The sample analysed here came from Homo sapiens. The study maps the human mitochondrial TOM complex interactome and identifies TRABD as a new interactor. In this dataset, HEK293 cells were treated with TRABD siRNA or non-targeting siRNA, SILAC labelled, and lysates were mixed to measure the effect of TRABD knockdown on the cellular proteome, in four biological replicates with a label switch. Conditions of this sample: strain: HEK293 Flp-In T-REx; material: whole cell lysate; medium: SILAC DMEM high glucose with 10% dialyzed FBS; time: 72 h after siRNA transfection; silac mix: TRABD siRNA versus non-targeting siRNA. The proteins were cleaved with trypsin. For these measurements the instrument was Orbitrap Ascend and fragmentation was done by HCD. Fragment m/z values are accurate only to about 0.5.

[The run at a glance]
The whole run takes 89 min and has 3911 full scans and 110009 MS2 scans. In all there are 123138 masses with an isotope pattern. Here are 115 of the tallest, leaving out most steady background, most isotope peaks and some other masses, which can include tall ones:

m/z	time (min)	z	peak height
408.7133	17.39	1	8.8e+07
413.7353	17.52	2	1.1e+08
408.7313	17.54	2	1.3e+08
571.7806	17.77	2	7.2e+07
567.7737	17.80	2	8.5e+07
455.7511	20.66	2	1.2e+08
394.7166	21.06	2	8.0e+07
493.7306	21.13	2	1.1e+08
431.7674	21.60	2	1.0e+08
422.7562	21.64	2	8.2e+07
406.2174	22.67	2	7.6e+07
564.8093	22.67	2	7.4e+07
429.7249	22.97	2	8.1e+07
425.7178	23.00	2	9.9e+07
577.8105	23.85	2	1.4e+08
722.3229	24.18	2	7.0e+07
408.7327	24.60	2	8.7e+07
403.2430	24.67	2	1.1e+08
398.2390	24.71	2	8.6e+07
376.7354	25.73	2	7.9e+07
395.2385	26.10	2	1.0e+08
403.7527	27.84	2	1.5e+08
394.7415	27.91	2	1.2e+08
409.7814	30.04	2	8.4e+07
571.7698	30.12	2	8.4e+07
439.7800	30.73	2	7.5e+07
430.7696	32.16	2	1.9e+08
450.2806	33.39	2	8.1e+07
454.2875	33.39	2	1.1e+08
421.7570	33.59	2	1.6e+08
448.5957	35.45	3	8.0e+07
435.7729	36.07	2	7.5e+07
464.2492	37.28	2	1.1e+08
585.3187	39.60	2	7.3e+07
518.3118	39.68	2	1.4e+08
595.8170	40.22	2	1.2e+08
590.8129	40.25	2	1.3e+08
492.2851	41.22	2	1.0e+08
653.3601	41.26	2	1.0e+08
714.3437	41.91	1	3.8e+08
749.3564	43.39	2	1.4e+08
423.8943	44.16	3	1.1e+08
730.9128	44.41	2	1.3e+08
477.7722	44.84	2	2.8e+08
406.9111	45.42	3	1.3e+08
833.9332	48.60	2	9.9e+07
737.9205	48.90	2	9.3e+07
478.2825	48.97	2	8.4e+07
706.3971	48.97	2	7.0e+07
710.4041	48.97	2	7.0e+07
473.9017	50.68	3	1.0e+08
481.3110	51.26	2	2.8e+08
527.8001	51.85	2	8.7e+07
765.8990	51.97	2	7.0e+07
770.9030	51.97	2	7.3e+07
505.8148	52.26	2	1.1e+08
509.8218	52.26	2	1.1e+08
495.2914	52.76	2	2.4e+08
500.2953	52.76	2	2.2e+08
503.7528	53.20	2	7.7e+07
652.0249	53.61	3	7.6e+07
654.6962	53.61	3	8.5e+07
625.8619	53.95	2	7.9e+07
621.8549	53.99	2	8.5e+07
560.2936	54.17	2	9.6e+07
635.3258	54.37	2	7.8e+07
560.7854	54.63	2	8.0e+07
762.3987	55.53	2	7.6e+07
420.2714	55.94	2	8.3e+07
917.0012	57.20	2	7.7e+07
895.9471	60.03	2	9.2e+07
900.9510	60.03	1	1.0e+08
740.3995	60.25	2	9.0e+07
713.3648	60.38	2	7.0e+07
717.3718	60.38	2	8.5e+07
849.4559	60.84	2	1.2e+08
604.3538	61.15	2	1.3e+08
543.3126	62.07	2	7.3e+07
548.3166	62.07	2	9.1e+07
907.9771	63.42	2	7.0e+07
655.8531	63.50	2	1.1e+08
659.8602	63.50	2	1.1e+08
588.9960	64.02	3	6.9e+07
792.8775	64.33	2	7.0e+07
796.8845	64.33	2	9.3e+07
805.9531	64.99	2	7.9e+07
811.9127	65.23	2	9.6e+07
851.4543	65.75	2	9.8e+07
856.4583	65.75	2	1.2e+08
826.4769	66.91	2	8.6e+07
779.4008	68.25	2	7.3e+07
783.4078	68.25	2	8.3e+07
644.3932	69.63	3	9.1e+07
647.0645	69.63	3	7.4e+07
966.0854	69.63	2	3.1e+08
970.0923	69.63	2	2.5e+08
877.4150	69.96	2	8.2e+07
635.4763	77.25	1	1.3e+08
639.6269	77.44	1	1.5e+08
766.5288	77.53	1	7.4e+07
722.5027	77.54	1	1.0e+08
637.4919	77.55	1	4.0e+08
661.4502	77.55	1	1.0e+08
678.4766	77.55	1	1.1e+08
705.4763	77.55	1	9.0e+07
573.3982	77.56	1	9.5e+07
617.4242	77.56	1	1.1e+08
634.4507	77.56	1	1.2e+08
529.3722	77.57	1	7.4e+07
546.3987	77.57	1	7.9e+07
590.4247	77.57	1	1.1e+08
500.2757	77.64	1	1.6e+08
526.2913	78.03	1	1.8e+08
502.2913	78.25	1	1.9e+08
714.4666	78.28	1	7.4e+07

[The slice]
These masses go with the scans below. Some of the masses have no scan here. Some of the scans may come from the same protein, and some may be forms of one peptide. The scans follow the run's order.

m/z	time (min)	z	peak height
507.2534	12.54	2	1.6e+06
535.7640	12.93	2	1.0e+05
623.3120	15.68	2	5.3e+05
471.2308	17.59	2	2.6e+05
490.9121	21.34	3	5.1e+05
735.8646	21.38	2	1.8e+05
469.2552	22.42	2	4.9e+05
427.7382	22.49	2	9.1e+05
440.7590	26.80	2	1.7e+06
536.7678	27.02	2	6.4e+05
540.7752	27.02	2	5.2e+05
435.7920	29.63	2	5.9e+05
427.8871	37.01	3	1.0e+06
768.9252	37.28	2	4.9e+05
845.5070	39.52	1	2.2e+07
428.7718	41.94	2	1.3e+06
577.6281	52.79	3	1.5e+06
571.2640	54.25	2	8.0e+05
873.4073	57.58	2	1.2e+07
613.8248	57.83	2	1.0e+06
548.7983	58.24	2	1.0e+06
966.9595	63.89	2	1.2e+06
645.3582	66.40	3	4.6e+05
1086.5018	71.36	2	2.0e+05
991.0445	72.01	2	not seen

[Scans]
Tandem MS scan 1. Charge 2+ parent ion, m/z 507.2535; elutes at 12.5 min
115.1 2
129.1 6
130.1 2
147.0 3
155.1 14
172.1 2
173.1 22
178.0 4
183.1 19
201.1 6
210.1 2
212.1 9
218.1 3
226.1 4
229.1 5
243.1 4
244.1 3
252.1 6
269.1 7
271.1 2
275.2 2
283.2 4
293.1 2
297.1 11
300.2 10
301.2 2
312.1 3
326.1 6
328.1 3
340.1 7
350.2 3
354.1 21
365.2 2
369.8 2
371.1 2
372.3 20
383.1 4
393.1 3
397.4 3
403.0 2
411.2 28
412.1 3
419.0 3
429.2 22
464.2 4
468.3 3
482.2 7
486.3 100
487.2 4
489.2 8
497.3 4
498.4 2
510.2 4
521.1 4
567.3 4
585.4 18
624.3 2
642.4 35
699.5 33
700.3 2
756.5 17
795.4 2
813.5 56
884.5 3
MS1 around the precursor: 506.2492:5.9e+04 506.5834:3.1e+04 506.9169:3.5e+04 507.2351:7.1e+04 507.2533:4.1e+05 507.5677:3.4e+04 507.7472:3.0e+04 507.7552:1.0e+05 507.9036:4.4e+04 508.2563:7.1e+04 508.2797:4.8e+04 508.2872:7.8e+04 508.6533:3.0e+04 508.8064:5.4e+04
Leading candidate: EAGGGGVGGPGAK
Est. probability: 0.99
Next best: none found
Annotation:
- a2, 173.1
- b2-H2O, 183.1
- b2, 201.1
- y3, 275.2
- b4-H2O, 297.1
- b5-H2O, 354.1
- b5 or y4, 372.3
- b6-H2O or y5-H2O, 411.2
- b6, 429.2
- y6, 486.3
- y6 isotope, 487.2
- b7-H2O, 510.2
- b8-H2O, 567.3
- y7 or b8, 585.4
- y8, 642.4
- y9, 699.5
- y9 isotope, 700.3
- y10, 756.5
- y11-H2O, 795.4
- y11, 813.5
- y12, 884.5

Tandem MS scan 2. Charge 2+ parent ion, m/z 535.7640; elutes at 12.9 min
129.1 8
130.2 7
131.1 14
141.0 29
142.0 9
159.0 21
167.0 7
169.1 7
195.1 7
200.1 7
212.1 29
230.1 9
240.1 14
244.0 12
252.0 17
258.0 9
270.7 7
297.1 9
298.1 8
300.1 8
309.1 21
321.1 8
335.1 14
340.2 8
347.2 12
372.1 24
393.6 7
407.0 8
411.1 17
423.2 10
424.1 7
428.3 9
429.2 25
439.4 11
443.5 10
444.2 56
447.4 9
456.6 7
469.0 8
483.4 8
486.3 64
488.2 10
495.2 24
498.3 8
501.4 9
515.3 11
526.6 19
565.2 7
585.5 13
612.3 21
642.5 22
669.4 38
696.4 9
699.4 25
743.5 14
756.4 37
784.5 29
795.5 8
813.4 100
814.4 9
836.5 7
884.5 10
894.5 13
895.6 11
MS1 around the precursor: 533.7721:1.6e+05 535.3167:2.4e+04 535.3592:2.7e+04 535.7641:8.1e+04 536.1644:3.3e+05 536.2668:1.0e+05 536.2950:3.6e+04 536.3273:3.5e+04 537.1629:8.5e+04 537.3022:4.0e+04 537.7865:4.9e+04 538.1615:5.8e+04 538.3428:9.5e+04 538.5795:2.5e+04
Leading candidate: (+57.02)-EAGGGGVGGPGAK
Est. probability: 0.45
Next best: E(+57.02)AGGGGVGGPGAK (prob. 0.40)
Annotation (best match):
- y1-H2O, 129.1
- a1, 159.0
- y2-H2O, 200.1
- a2, 230.1
- b2-H2O, 240.1
- b2, 258.0
- b3-H2O, 297.1
- b4 or y4, 372.1
- b5-H2O, 411.1
- b5 or y5, 429.2
- y6, 486.3
- y7 or b7, 585.5
- y8, 642.5
- b9 or y9, 699.4
- y10, 756.4
- y11-H2O, 795.5
- y11, 813.4
- y11 isotope, 814.4
- b11-NH3, 836.5
- y12, 884.5

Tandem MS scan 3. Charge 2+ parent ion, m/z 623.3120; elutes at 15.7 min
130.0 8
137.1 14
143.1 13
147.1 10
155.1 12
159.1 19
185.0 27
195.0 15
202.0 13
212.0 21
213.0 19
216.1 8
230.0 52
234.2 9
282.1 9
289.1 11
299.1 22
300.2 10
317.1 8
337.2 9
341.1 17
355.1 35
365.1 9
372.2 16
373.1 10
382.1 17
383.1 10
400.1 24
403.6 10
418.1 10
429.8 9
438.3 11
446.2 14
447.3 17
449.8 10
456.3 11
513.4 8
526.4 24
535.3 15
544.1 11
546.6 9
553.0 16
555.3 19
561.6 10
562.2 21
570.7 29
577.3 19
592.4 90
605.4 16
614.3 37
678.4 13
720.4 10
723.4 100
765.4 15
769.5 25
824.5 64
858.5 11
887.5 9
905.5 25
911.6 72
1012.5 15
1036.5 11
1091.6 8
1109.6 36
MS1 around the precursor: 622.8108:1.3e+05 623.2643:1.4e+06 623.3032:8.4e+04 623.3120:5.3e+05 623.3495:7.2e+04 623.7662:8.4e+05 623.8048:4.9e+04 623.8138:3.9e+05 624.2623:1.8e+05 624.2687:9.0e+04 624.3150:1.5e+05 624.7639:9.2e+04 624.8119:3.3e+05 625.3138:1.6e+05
Leading candidate: K(+8.01)PNEGADGQWK(+8.01)
Est. probability: 0.99
Next best: none found
Annotation:
- y1-H2O, 137.1
- y1, 155.1
- imm. W, 159.1
- b2-H2O, 216.1
- b2, 234.2
- y2, 341.1
- y8++, 449.8
- y4, 526.4
- y10++, 555.3
- b6, 605.4
- prec-H2O++, 614.3
- b7, 720.4
- y7, 769.5
- b9-H2O, 887.5
- b9, 905.5
- y9, 1012.5
- b10, 1091.6
- y10, 1109.6

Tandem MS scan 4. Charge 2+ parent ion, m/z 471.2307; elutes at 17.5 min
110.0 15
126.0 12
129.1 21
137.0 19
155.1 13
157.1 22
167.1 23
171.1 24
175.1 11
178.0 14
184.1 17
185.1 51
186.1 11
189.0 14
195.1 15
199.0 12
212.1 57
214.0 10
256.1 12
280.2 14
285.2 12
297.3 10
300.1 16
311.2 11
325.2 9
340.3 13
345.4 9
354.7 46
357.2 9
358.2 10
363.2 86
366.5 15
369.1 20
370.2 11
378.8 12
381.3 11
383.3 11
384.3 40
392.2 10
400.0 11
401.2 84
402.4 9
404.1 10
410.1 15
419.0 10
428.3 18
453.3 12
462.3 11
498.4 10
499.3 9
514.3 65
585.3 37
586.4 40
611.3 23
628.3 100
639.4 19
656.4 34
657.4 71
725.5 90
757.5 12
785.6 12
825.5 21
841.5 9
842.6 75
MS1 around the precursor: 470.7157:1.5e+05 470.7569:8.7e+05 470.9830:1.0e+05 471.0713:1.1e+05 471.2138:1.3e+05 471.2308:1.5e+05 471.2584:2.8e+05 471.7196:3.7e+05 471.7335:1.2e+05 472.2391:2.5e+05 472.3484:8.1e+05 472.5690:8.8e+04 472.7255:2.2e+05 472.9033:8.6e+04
Leading candidate: ESPNITDR(+10.01)
Est. probability: 0.99
Next best: none found
Annotation:
- y1-H2O, 167.1
- y1, 185.1
- a2, 189.0
- y2, 300.1
- y6++, 363.2
- y3, 401.2
- b4-H2O, 410.1
- b4, 428.3
- prec-H2O++, 462.3
- y4, 514.3
- y5-NH3, 611.3
- y5, 628.3
- y6, 725.5
- b7, 757.5

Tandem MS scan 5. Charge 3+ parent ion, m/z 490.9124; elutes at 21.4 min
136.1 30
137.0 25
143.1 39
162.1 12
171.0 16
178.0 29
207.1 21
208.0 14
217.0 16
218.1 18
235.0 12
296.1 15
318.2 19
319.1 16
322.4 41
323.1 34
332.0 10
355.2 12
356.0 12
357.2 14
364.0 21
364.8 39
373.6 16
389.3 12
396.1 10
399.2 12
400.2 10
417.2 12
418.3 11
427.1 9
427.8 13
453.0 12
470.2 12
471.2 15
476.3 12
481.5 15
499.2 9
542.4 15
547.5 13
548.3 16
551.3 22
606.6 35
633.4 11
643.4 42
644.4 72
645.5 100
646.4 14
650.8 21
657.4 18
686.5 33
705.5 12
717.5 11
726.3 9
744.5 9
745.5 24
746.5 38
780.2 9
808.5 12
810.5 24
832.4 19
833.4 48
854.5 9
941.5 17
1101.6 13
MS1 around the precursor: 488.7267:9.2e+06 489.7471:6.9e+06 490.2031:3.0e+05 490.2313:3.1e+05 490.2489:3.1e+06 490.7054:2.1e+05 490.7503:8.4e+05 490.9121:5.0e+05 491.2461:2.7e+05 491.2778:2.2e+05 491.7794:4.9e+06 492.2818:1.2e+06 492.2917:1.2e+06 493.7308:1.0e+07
Leading candidate: VAAQC(+57.02)SHAAVSAYK(+8.01)
Est. probability: 0.99
Next best: none found
Annotation:
- imm. Y, 136.1
- a2, 143.1
- b2, 171.0
- y2, 318.2
- y3, 389.3
- y8++, 427.8
- y9++, 471.2
- y4, 476.3
- y10++, 551.3
- y12++, 650.8
- y13++, 686.5
- y7, 717.5
- y8, 854.5
- y9, 941.5
- y10, 1101.6

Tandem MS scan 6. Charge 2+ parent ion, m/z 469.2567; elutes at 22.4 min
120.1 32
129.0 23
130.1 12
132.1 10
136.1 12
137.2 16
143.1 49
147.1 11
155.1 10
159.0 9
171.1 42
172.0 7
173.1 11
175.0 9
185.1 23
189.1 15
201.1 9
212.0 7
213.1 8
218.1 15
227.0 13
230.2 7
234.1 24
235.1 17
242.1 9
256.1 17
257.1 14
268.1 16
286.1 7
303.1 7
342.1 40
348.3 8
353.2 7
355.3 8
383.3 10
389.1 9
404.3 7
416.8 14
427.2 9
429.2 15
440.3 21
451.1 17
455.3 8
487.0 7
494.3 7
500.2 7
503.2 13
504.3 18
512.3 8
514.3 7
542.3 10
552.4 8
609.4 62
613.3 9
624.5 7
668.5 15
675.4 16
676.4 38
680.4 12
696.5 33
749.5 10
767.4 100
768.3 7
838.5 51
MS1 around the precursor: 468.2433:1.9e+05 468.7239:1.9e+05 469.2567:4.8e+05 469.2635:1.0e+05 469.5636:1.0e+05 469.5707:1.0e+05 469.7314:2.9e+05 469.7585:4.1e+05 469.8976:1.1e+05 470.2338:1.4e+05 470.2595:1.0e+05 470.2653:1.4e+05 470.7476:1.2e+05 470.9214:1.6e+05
Leading candidate: VAASPEDIK(+8.01)
Est. probability: 0.99
Next best: none found
Annotation:
- y1-H2O, 137.2
- a2, 143.1
- y1, 155.1
- b2, 171.1
- b3, 242.1
- y2, 268.1
- y3, 383.3
- y4-H2O, 494.3
- y4, 512.3
- y5, 609.4
- y6, 696.5
- y7, 767.4
- y7 isotope, 768.3
- y8, 838.5

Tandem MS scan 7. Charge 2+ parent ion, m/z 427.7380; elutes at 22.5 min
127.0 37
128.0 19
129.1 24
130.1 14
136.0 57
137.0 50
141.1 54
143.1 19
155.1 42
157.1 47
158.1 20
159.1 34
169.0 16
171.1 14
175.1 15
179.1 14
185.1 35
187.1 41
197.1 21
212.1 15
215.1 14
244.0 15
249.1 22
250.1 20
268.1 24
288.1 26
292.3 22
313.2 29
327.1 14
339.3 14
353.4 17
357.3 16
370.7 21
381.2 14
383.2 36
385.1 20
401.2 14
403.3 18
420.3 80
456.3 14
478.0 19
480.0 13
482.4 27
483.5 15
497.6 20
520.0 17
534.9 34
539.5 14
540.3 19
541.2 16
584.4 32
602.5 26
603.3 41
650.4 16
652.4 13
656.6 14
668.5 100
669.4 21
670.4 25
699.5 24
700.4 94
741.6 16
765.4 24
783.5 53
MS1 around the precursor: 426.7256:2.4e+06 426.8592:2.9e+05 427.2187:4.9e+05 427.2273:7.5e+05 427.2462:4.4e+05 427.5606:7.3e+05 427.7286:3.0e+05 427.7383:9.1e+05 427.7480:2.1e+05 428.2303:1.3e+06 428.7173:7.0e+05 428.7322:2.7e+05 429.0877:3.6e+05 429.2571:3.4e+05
Leading candidate: ADGETILK(+8.01)
Est. probability: 0.99
Next best: none found
Annotation:
- y1, 155.1
- a2, 159.1
- b2-H2O, 169.0
- b2, 187.1
- b3, 244.0
- y2, 268.1
- y3, 381.2
- b5-H2O, 456.3
- y4, 482.4
- y6-H2O, 650.4
- y6, 668.5
- y6 isotope, 669.4
- b7, 700.4
- y7-H2O, 765.4
- y7, 783.5

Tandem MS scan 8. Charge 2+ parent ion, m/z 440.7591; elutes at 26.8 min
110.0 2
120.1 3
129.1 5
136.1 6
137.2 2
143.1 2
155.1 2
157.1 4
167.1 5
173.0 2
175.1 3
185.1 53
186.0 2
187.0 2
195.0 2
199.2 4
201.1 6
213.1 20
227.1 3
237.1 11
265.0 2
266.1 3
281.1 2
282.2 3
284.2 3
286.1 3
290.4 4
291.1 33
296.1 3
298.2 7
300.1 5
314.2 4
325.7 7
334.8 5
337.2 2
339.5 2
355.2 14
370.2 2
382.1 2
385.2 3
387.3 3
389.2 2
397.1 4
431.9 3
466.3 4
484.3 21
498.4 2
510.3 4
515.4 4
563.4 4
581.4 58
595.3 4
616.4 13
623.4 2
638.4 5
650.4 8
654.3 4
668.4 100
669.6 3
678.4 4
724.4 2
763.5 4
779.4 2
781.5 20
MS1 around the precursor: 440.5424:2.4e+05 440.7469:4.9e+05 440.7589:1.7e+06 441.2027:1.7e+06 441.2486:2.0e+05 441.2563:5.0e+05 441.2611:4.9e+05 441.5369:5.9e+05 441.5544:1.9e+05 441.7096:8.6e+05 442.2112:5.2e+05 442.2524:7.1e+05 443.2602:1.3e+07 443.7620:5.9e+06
Leading candidate: VLSPEAVR(+10.01)
Est. probability: 0.99
Next best: none found
Annotation:
- y1-H2O, 167.1
- y1, 185.1
- b2, 213.1
- b3-H2O, 282.2
- y2, 284.2
- y5++, 291.1
- b3, 300.1
- y3-H2O, 337.2
- y3, 355.2
- y4-H2O, 466.3
- y4, 484.3
- y5-H2O, 563.4
- y5, 581.4
- y6-H2O, 650.4
- y6, 668.4
- y6 isotope, 669.6
- b7-H2O, 678.4
- y7-H2O, 763.5
- y7, 781.5

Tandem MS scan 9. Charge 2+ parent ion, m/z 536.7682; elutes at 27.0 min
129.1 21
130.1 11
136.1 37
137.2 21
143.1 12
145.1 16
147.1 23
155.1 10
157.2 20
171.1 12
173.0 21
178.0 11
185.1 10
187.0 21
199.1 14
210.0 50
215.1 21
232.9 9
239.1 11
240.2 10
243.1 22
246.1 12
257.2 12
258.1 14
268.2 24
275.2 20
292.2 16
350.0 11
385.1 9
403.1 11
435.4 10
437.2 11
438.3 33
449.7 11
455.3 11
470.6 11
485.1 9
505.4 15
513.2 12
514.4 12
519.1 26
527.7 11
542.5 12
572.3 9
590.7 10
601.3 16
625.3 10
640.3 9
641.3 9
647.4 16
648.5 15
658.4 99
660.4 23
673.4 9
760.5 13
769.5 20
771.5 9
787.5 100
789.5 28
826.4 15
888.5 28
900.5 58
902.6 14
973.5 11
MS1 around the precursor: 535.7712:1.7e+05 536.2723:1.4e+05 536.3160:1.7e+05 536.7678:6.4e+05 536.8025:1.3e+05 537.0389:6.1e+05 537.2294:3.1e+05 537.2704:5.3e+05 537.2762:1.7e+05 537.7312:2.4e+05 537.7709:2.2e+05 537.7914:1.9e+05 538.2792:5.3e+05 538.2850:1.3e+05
Leading candidate: ATIEGYYQK
Est. probability: 0.99
Next best: none found
Annotation:
- y1-H2O, 129.1
- imm. Y, 136.1
- a2, 145.1
- y1, 147.1
- b2-H2O, 155.1
- b2, 173.0
- y2-H2O, 257.2
- b3-H2O, 268.2
- y2, 275.2
- y3, 438.3
- y4, 601.3
- y5-NH3, 641.3
- y5, 658.4
- y6, 787.5
- y7, 900.5

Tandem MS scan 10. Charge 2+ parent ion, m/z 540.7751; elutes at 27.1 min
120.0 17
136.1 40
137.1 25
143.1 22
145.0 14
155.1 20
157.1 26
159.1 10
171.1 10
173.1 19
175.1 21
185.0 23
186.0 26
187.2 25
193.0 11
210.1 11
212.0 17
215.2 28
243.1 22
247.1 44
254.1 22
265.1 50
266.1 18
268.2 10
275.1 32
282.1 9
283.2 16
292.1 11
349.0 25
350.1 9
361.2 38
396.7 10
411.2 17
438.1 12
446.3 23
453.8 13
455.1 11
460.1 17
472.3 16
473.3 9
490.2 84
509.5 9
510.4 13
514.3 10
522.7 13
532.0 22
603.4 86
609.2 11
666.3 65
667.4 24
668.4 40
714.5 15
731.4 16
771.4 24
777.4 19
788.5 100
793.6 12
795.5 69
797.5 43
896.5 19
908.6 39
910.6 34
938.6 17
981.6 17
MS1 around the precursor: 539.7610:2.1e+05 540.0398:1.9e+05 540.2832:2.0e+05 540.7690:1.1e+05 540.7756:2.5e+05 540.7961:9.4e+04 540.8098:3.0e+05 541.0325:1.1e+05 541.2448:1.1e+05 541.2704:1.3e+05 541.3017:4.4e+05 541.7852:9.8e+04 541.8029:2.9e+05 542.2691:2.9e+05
Relative to scan 9, this peptide measures about 8.01 Da heavier. The peaks in common include that scan's b2. Moved by the same mass: that scan's y2 to 283.2, y3 to 446.3, y4 to 609.2, y5 to 666.3, y6 to 795.5.
Leading candidate: ATIEGYYQK(+8.01)
Est. probability: 0.99
Next best: none found
Annotation:
- imm. Y, 136.1
- a2, 145.0
- y1 or b2-H2O, 155.1
- b2, 173.1
- b3-H2O, 268.2
- y2, 283.2
- y3, 446.3
- y7++, 455.1
- b5, 472.3
- prec-H2O++, 532.0
- y4, 609.2
- y5, 666.3
- y5 isotope, 667.4
- y6-H2O, 777.4
- y6, 795.5
- y7, 908.6

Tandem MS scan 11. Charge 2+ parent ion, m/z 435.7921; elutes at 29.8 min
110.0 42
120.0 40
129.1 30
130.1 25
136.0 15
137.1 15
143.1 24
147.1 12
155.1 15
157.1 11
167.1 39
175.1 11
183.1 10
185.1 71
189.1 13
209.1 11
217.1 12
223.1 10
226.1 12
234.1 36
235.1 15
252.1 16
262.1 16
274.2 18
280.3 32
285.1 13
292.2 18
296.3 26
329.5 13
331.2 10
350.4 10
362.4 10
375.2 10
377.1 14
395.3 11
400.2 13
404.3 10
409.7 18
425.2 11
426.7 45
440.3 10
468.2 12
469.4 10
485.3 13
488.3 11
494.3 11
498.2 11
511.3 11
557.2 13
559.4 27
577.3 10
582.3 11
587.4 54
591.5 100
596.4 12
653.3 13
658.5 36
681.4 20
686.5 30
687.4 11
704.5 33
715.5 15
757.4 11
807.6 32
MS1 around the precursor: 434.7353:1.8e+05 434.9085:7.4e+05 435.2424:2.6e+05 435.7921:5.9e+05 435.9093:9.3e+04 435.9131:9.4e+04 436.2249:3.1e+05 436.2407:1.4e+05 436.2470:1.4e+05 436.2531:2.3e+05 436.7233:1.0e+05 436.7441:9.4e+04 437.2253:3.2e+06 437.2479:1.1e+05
Leading candidate: R(+10.01)LPPIVR(+10.01)
Est. probability: 0.95
Next best: R(+10.01)IPPLVR(+10.01) (prob. 0.05)
Annotation (best match):
- y1-H2O, 167.1
- y1, 185.1
- b2-H2O, 262.1
- b2, 280.3
- y5++, 296.3
- b3, 377.1
- prec-H2O++, 426.7
- y4, 494.3
- b5, 587.4
- y5, 591.5
- b6, 686.5
- y6, 704.5

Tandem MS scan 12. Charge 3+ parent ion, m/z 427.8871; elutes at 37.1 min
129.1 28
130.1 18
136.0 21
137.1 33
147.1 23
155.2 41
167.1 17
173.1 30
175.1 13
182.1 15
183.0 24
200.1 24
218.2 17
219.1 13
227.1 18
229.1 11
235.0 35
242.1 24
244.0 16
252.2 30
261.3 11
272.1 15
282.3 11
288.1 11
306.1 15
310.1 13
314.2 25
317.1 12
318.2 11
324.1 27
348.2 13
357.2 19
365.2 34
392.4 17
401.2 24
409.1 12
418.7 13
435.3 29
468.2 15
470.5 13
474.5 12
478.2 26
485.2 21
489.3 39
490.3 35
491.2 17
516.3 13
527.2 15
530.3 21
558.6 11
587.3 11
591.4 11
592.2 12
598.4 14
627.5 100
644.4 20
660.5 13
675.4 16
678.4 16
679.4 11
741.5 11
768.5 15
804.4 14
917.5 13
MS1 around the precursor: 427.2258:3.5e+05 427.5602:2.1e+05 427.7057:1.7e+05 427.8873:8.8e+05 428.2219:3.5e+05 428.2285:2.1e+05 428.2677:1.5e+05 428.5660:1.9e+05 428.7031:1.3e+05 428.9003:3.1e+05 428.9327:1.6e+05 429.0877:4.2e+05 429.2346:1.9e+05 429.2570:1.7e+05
Leading candidate: LNHLC(+57.02)GADFVK(+8.01)
Est. probability: 0.99
Next best: none found
Annotation:
- y1-H2O, 137.1
- y1, 155.2
- b3++, 183.0
- a2, 200.1
- b6++ or b3-NH3, 348.2
- b3, 365.2
- y3, 401.2
- b4, 478.2
- y4, 516.3
- y5, 587.3
- y6, 644.4
- y7, 804.4
- y8, 917.5

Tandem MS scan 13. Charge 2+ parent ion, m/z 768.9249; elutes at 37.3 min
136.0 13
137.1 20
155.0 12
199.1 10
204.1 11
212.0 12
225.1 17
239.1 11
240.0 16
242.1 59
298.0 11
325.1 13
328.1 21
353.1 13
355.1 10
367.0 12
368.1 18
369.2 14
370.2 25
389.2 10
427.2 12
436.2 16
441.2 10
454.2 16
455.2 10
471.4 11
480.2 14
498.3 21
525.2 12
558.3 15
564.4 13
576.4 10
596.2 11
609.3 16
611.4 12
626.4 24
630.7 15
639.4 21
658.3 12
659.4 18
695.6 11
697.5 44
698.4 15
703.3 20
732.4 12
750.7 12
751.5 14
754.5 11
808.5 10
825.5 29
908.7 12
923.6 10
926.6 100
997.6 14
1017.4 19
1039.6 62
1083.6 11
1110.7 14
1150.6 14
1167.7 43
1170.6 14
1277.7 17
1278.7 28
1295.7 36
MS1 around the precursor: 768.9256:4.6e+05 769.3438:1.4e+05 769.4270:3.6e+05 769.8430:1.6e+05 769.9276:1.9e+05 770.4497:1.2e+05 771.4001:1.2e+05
Leading candidate: LQKAGTYLC(+57.02)LLEK
Est. probability: 0.95
Next best: none found
Annotation:
- imm. Y, 136.0
- b2-NH3, 225.1
- b2, 242.1
- b3, 370.2
- y3, 389.2
- b4, 441.2
- b5, 498.3
- y8, 1039.6
- y10-NH3, 1150.6
- y10, 1167.7
- y11-H2O, 1277.7
- y11-NH3, 1278.7
- y11, 1295.7

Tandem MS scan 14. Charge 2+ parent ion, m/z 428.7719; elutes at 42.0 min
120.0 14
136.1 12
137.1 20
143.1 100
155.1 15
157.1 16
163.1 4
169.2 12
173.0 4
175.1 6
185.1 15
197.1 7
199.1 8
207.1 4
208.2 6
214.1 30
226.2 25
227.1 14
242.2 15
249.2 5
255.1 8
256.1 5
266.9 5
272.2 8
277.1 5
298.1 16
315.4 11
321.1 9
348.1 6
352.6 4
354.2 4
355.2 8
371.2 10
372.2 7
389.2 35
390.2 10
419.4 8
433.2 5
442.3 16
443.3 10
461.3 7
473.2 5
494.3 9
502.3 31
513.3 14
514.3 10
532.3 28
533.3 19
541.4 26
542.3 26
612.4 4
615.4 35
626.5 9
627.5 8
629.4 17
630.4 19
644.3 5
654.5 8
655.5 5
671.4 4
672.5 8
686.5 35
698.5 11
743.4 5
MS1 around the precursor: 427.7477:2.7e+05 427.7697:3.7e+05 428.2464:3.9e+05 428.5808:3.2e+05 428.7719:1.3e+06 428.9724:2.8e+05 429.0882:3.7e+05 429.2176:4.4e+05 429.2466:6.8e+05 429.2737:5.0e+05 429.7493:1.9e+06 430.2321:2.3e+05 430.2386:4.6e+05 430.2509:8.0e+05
Leading candidate: LIQFISK(+8.01)
Est. probability: 0.99
Next best: none found
Annotation:
- imm. F, 120.0
- y1-H2O, 137.1
- y1, 155.1
- a2, 199.1
- y2, 242.2
- y4, 502.3
- y5-H2O, 612.4
- b5, 615.4
- y5, 630.4
- y6, 743.4

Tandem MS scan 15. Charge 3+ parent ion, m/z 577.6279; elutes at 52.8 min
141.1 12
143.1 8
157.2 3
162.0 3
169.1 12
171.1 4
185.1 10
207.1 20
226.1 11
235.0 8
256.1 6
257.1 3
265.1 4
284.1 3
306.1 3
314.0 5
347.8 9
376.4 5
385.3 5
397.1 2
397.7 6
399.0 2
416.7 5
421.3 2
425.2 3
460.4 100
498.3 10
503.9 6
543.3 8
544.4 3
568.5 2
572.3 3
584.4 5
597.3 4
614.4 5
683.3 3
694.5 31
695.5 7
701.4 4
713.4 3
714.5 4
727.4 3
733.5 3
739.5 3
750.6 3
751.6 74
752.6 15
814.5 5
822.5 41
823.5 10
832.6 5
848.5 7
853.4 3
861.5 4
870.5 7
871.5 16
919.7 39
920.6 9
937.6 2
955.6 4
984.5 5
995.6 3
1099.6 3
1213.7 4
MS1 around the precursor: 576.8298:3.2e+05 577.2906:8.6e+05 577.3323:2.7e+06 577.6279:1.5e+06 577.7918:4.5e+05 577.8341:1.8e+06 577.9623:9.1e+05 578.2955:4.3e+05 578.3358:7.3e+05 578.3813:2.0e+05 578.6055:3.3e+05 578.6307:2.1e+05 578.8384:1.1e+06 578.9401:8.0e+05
Leading candidate: YAIAVNDLGTEYVHR(+10.01)
Est. probability: 0.90
Next best: none found
Annotation:
- y1, 185.1
- a2, 207.1
- b2, 235.0
- y3, 421.3
- y4, 584.4
- b6-H2O, 614.4
- y5, 713.4
- y6, 814.5
- y7, 871.5
- y8, 984.5
- y9, 1099.6
- y10, 1213.7

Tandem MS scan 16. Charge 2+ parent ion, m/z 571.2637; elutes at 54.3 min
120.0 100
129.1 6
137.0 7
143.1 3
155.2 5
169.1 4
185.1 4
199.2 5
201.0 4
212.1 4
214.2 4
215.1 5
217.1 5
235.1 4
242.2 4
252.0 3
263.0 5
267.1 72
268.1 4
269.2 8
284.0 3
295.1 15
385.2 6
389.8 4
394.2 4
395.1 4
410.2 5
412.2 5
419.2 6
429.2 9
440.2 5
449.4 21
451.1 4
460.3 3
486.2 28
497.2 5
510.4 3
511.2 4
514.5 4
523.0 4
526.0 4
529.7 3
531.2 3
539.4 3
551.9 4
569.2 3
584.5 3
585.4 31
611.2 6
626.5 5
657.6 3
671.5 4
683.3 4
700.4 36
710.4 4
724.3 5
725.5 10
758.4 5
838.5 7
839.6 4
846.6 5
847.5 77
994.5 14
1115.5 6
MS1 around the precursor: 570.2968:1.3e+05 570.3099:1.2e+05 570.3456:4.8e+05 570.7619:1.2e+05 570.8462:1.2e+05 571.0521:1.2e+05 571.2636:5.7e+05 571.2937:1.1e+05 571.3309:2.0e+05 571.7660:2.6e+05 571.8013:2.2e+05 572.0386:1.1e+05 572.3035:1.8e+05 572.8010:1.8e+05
Leading candidate: FFFDVGC(+57.02)NK(+8.01)
Est. probability: 0.99
Next best: none found
Annotation:
- y1, 155.2
- a2, 267.1
- y2, 269.2
- b2, 295.1
- y3-NH3, 412.2
- y3, 429.2
- y4, 486.2
- y5, 585.4
- y6-NH3, 683.3
- y6, 700.4
- y7, 847.5
- y8, 994.5

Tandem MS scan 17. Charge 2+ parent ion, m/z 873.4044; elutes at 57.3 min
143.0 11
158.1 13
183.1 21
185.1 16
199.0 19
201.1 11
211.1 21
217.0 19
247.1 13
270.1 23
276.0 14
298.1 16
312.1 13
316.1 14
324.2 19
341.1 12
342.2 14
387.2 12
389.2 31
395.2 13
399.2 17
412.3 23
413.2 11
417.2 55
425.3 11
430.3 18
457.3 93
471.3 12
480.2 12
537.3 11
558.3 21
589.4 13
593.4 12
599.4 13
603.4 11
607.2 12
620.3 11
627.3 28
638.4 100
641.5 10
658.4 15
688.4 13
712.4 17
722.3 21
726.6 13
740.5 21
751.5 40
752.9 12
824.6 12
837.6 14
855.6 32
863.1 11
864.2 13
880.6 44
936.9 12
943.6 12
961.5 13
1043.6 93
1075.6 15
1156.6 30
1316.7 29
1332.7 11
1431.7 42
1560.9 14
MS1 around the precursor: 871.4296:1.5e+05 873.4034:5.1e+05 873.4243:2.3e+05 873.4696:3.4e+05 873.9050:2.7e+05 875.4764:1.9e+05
Leading candidate: NAEDC(+57.02)LYELPENIR(+10.01)
Est. probability: 0.99
Next best: none found
Annotation:
- a2, 158.1
- y1, 185.1
- b3-NH3, 298.1
- y3, 412.3
- b4, 430.3
- y5-H2O, 620.3
- y5, 638.4
- y6, 751.5
- y7, 880.6
- y8, 1043.6
- y9, 1156.6
- y10, 1316.7
- y11, 1431.7
- y12, 1560.9

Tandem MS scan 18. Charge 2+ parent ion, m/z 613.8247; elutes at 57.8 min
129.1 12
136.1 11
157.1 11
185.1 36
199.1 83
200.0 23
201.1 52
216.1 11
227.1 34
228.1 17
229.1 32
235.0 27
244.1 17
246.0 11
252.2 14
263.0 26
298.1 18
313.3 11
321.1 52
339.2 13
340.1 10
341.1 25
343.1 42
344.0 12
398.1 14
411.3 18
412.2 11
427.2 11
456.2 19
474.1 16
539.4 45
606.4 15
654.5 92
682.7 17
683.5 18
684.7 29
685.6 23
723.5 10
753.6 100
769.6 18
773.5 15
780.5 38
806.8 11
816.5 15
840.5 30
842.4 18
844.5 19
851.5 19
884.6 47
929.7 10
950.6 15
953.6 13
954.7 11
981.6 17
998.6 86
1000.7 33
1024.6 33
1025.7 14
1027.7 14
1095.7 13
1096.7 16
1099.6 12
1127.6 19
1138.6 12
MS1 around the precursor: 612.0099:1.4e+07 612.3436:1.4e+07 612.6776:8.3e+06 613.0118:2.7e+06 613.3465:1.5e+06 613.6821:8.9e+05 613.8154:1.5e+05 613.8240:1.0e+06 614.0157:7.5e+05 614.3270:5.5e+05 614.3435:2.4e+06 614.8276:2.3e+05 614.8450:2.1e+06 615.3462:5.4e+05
Leading candidate: VENMVDQLLR(+10.01)
Est. probability: 0.99
Next best: none found
Annotation:
- y1, 185.1
- a2, 201.1
- b2, 229.1
- y2, 298.1
- b3, 343.1
- y3, 411.3
- b4-H2O, 456.2
- b4, 474.1
- y4, 539.4
- y5, 654.5
- y6, 753.6
- b7, 816.5
- y7, 884.6
- y8, 998.6
- b9-H2O, 1024.6
- b9-H2O isotope, 1025.7
- y9, 1127.6

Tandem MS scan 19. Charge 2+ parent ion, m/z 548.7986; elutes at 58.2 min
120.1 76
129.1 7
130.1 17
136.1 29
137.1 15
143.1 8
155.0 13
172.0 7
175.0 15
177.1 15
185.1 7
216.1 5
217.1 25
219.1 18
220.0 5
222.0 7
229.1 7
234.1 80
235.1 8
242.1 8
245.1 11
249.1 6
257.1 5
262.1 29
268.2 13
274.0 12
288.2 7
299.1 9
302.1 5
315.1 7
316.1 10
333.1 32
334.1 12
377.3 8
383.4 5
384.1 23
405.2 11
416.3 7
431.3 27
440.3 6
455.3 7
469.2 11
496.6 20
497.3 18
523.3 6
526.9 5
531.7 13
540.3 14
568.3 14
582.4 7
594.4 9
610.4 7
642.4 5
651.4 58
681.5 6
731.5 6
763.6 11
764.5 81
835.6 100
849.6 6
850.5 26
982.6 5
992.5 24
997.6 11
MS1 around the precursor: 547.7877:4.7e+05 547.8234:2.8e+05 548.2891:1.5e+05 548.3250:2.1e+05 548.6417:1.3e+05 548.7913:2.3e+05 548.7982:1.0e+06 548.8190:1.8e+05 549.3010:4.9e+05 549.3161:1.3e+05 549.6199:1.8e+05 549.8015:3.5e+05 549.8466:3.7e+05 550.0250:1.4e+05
Leading candidate: NFAIGYYLK(+8.01)
Est. probability: 0.99
Next best: none found
Annotation:
- imm. F, 120.1
- imm. Y, 136.1
- y1, 155.0
- a2, 234.1
- b2-NH3, 245.1
- b2, 262.1
- y2, 268.2
- b3-H2O, 315.1
- b3-NH3, 316.1
- b3, 333.1
- y3, 431.3
- y4, 594.4
- y5, 651.4
- y6, 764.5
- y7, 835.6
- y8, 982.6

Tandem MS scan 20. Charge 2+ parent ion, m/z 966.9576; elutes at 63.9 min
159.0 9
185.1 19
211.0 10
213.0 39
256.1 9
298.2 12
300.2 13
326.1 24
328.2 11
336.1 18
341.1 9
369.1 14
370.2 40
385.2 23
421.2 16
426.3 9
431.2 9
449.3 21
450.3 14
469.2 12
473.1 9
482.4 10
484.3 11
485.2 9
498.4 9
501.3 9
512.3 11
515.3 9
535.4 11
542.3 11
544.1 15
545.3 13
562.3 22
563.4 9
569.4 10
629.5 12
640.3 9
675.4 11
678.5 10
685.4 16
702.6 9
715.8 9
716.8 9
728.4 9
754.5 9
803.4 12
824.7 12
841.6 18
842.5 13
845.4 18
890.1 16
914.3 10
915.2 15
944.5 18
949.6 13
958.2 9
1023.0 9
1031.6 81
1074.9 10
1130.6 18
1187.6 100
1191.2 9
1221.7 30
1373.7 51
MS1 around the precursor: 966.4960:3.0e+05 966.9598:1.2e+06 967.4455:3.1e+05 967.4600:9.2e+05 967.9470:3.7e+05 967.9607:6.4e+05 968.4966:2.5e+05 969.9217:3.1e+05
Leading candidate: FSPDLWGVSVC(+57.02)TVDGQR(+10.01)
Est. probability: 0.99
Next best: none found
Annotation:
- imm. W, 159.0
- y1, 185.1
- y3, 370.2
- y4, 485.2
- b5-H2O, 542.3
- y6, 685.4
- b6-H2O, 728.4
- b7, 803.4
- y7, 845.4
- y8, 944.5
- prec-H2O++, 958.2
- y9, 1031.6
- y10, 1130.6
- y11, 1187.6
- y12, 1373.7

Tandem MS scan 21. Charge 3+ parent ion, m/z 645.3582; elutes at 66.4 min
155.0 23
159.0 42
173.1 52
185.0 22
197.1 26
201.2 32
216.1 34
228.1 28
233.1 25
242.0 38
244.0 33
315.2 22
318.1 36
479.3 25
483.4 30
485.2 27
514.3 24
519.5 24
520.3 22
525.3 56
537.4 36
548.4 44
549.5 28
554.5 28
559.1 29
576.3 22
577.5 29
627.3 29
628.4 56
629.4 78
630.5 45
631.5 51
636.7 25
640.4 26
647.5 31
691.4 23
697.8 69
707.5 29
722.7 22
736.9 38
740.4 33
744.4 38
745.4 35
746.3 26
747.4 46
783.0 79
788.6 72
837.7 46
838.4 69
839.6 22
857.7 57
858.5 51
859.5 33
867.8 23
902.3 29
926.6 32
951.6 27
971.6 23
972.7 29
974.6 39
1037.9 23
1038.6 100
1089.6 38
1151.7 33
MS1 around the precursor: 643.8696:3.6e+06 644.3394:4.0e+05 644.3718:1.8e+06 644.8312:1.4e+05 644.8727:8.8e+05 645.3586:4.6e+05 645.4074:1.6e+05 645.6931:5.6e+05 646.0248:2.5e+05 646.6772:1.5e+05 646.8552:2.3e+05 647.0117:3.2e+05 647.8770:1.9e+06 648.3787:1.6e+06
Leading candidate: GALQAVDQLSLFR(+10.01)PLC(+57.02)K(+8.01)
Est. probability: 0.99
Next best: none found
Annotation:
- y1, 155.0
- b3, 242.0
- y2, 315.2
- b10-H2O++, 483.4
- y4, 525.3
- y9++, 576.3
- a7, 627.3
- y10++, 640.4
- y5, 691.4
- y11++, 697.8
- y12++, 747.4
- y13++, 783.0
- y6, 838.4
- y6 isotope, 839.6
- y7, 951.6
- y8, 1038.6
- y9, 1151.7

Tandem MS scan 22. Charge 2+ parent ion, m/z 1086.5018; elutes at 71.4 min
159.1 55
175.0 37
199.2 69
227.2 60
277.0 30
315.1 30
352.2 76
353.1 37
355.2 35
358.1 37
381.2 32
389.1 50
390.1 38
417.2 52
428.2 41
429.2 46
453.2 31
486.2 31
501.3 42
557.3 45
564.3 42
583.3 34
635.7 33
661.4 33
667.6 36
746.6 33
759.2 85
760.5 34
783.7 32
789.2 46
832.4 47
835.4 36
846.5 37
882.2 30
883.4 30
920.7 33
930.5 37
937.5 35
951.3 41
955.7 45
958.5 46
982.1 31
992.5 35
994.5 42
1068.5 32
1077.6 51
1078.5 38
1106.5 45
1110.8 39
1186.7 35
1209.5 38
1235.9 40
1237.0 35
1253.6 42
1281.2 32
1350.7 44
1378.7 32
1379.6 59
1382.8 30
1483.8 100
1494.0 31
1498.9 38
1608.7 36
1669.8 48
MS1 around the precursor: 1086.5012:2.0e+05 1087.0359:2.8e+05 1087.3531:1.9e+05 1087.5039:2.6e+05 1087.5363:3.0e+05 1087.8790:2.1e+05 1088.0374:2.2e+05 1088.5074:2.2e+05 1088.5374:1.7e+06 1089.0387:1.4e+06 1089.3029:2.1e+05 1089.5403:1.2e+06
Leading candidate: ILEFWTEFNC(+57.02)FQEC(+57.02)LK(+8.01)
Est. probability: 0.99
Next best: none found
Annotation:
- imm. W, 159.1
- a2, 199.2
- b2, 227.2
- y3, 428.2
- y4, 557.3
- y6, 832.4
- y12++, 835.4
- y7, 992.5
- prec-H2O++, 1077.6
- y8, 1106.5
- y9, 1253.6
- y10, 1382.8
- y11, 1483.8
- y12, 1669.8

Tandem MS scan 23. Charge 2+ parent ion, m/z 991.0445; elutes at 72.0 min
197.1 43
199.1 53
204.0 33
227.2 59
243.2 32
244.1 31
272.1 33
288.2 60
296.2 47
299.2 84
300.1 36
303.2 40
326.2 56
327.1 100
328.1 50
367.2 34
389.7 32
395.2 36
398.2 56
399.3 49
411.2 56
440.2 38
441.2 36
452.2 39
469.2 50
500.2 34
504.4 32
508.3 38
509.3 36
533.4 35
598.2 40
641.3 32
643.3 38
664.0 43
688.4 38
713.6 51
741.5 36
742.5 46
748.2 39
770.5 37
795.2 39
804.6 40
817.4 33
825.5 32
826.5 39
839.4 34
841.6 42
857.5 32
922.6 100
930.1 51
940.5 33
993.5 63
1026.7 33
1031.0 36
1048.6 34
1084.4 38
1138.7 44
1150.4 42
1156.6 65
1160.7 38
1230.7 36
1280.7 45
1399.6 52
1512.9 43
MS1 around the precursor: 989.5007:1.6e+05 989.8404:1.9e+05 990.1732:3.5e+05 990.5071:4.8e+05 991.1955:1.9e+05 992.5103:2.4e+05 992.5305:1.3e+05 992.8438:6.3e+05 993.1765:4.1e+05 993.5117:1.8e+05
Leading candidate: LLLELDQYAPDVAELIR(+10.01)
Est. probability: 0.99
Next best: none found
Annotation:
- a2, 199.1
- b2, 227.2
- y3, 411.2
- b4, 469.2
- y7 or b7, 825.5
- y8, 922.6
- y9, 993.5
- y10, 1156.6
- y12, 1399.6
- y13, 1512.9

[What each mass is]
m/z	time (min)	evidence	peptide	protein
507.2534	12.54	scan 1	EAGGGGVGGPGAK	SERBP1
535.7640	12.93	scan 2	(+57.02)-EAGGGGVGGPGAK (site uncertain)	SERBP1
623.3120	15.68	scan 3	K(+8.01)PNEGADGQWK(+8.01)	SERBP1
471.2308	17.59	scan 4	ESPNITDR(+10.01)	IARS1
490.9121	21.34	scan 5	VAAQC(+57.02)SHAAVSAYK(+8.01)	PTRH2
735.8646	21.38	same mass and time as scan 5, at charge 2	VAAQC(+57.02)SHAAVSAYK(+8.01)	PTRH2
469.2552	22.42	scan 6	VAASPEDIK(+8.01)	MRPS27
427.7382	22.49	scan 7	ADGETILK(+8.01)	SMS
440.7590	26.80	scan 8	VLSPEAVR(+10.01)	GLS
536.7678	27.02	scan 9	ATIEGYYQK	PGM3
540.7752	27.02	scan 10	ATIEGYYQK(+8.01)	PGM3
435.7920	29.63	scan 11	R(+10.01)LPPIVR(+10.01)	SMS (or a close relative)
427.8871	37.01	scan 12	LNHLC(+57.02)GADFVK(+8.01)	PGM3
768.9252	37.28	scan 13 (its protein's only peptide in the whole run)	LQKAGTYLC(+57.02)LLEK	TRGC1 (or a close relative) (rests on one peptide)
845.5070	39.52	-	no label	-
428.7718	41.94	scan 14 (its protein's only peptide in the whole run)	LIQFISK(+8.01)	PCNX4 (rests on one peptide)
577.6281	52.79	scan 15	YAIAVNDLGTEYVHR(+10.01)	GLS
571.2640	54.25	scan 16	FFFDVGC(+57.02)NK(+8.01)	PURB
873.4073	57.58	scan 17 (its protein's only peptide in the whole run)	NAEDC(+57.02)LYELPENIR(+10.01)	C9orf78 (rests on one peptide)
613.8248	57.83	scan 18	VENMVDQLLR(+10.01)	IARS1
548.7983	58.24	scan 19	NFAIGYYLK(+8.01)	GLS
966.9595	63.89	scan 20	FSPDLWGVSVC(+57.02)TVDGQR(+10.01)	GLS
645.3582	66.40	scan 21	GALQAVDQLSLFR(+10.01)PLC(+57.02)K(+8.01)	ILVBL
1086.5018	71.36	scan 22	ILEFWTEFNC(+57.02)FQEC(+57.02)LK(+8.01)	IARS1
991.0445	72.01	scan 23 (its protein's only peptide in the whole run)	LLLELDQYAPDVAELIR(+10.01)	PIGU (rests on one peptide)

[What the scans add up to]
- Scans 1, 2 and 3: 2 peptides of SERPINE1 mRNA-binding protein 1 (SERBP1, Q8NC51). These scans cover residues 40-52 and 310-320 of its 408 residues.
- Scans 4, 18 and 22: 3 peptides of Isoleucine--tRNA ligase, cytoplasmic (IARS1, P41252). These scans cover residues 18-33, 419-428 and 687-694 of its 1262 residues.
- Scans 7 and 11: 2 peptides of Spermine synthase (SMS, P52788). These scans cover residues 17-24 and 110-116 of its 366 residues. 1 of the peptides could also come from a close relative.
- Scans 8, 15, 19 and 20: 4 peptides of Glutaminase kidney isoform, mitochondrial (GLS, O94925). These scans cover residues 256-272, 293-307, 388-396 and 447-454 of its 669 residues.
- Scans 9, 10 and 12: 2 peptides of Phosphoacetylglucosamine mutase (PGM3, O95394). These scans cover residues 178-186 and 245-255 of its 542 residues.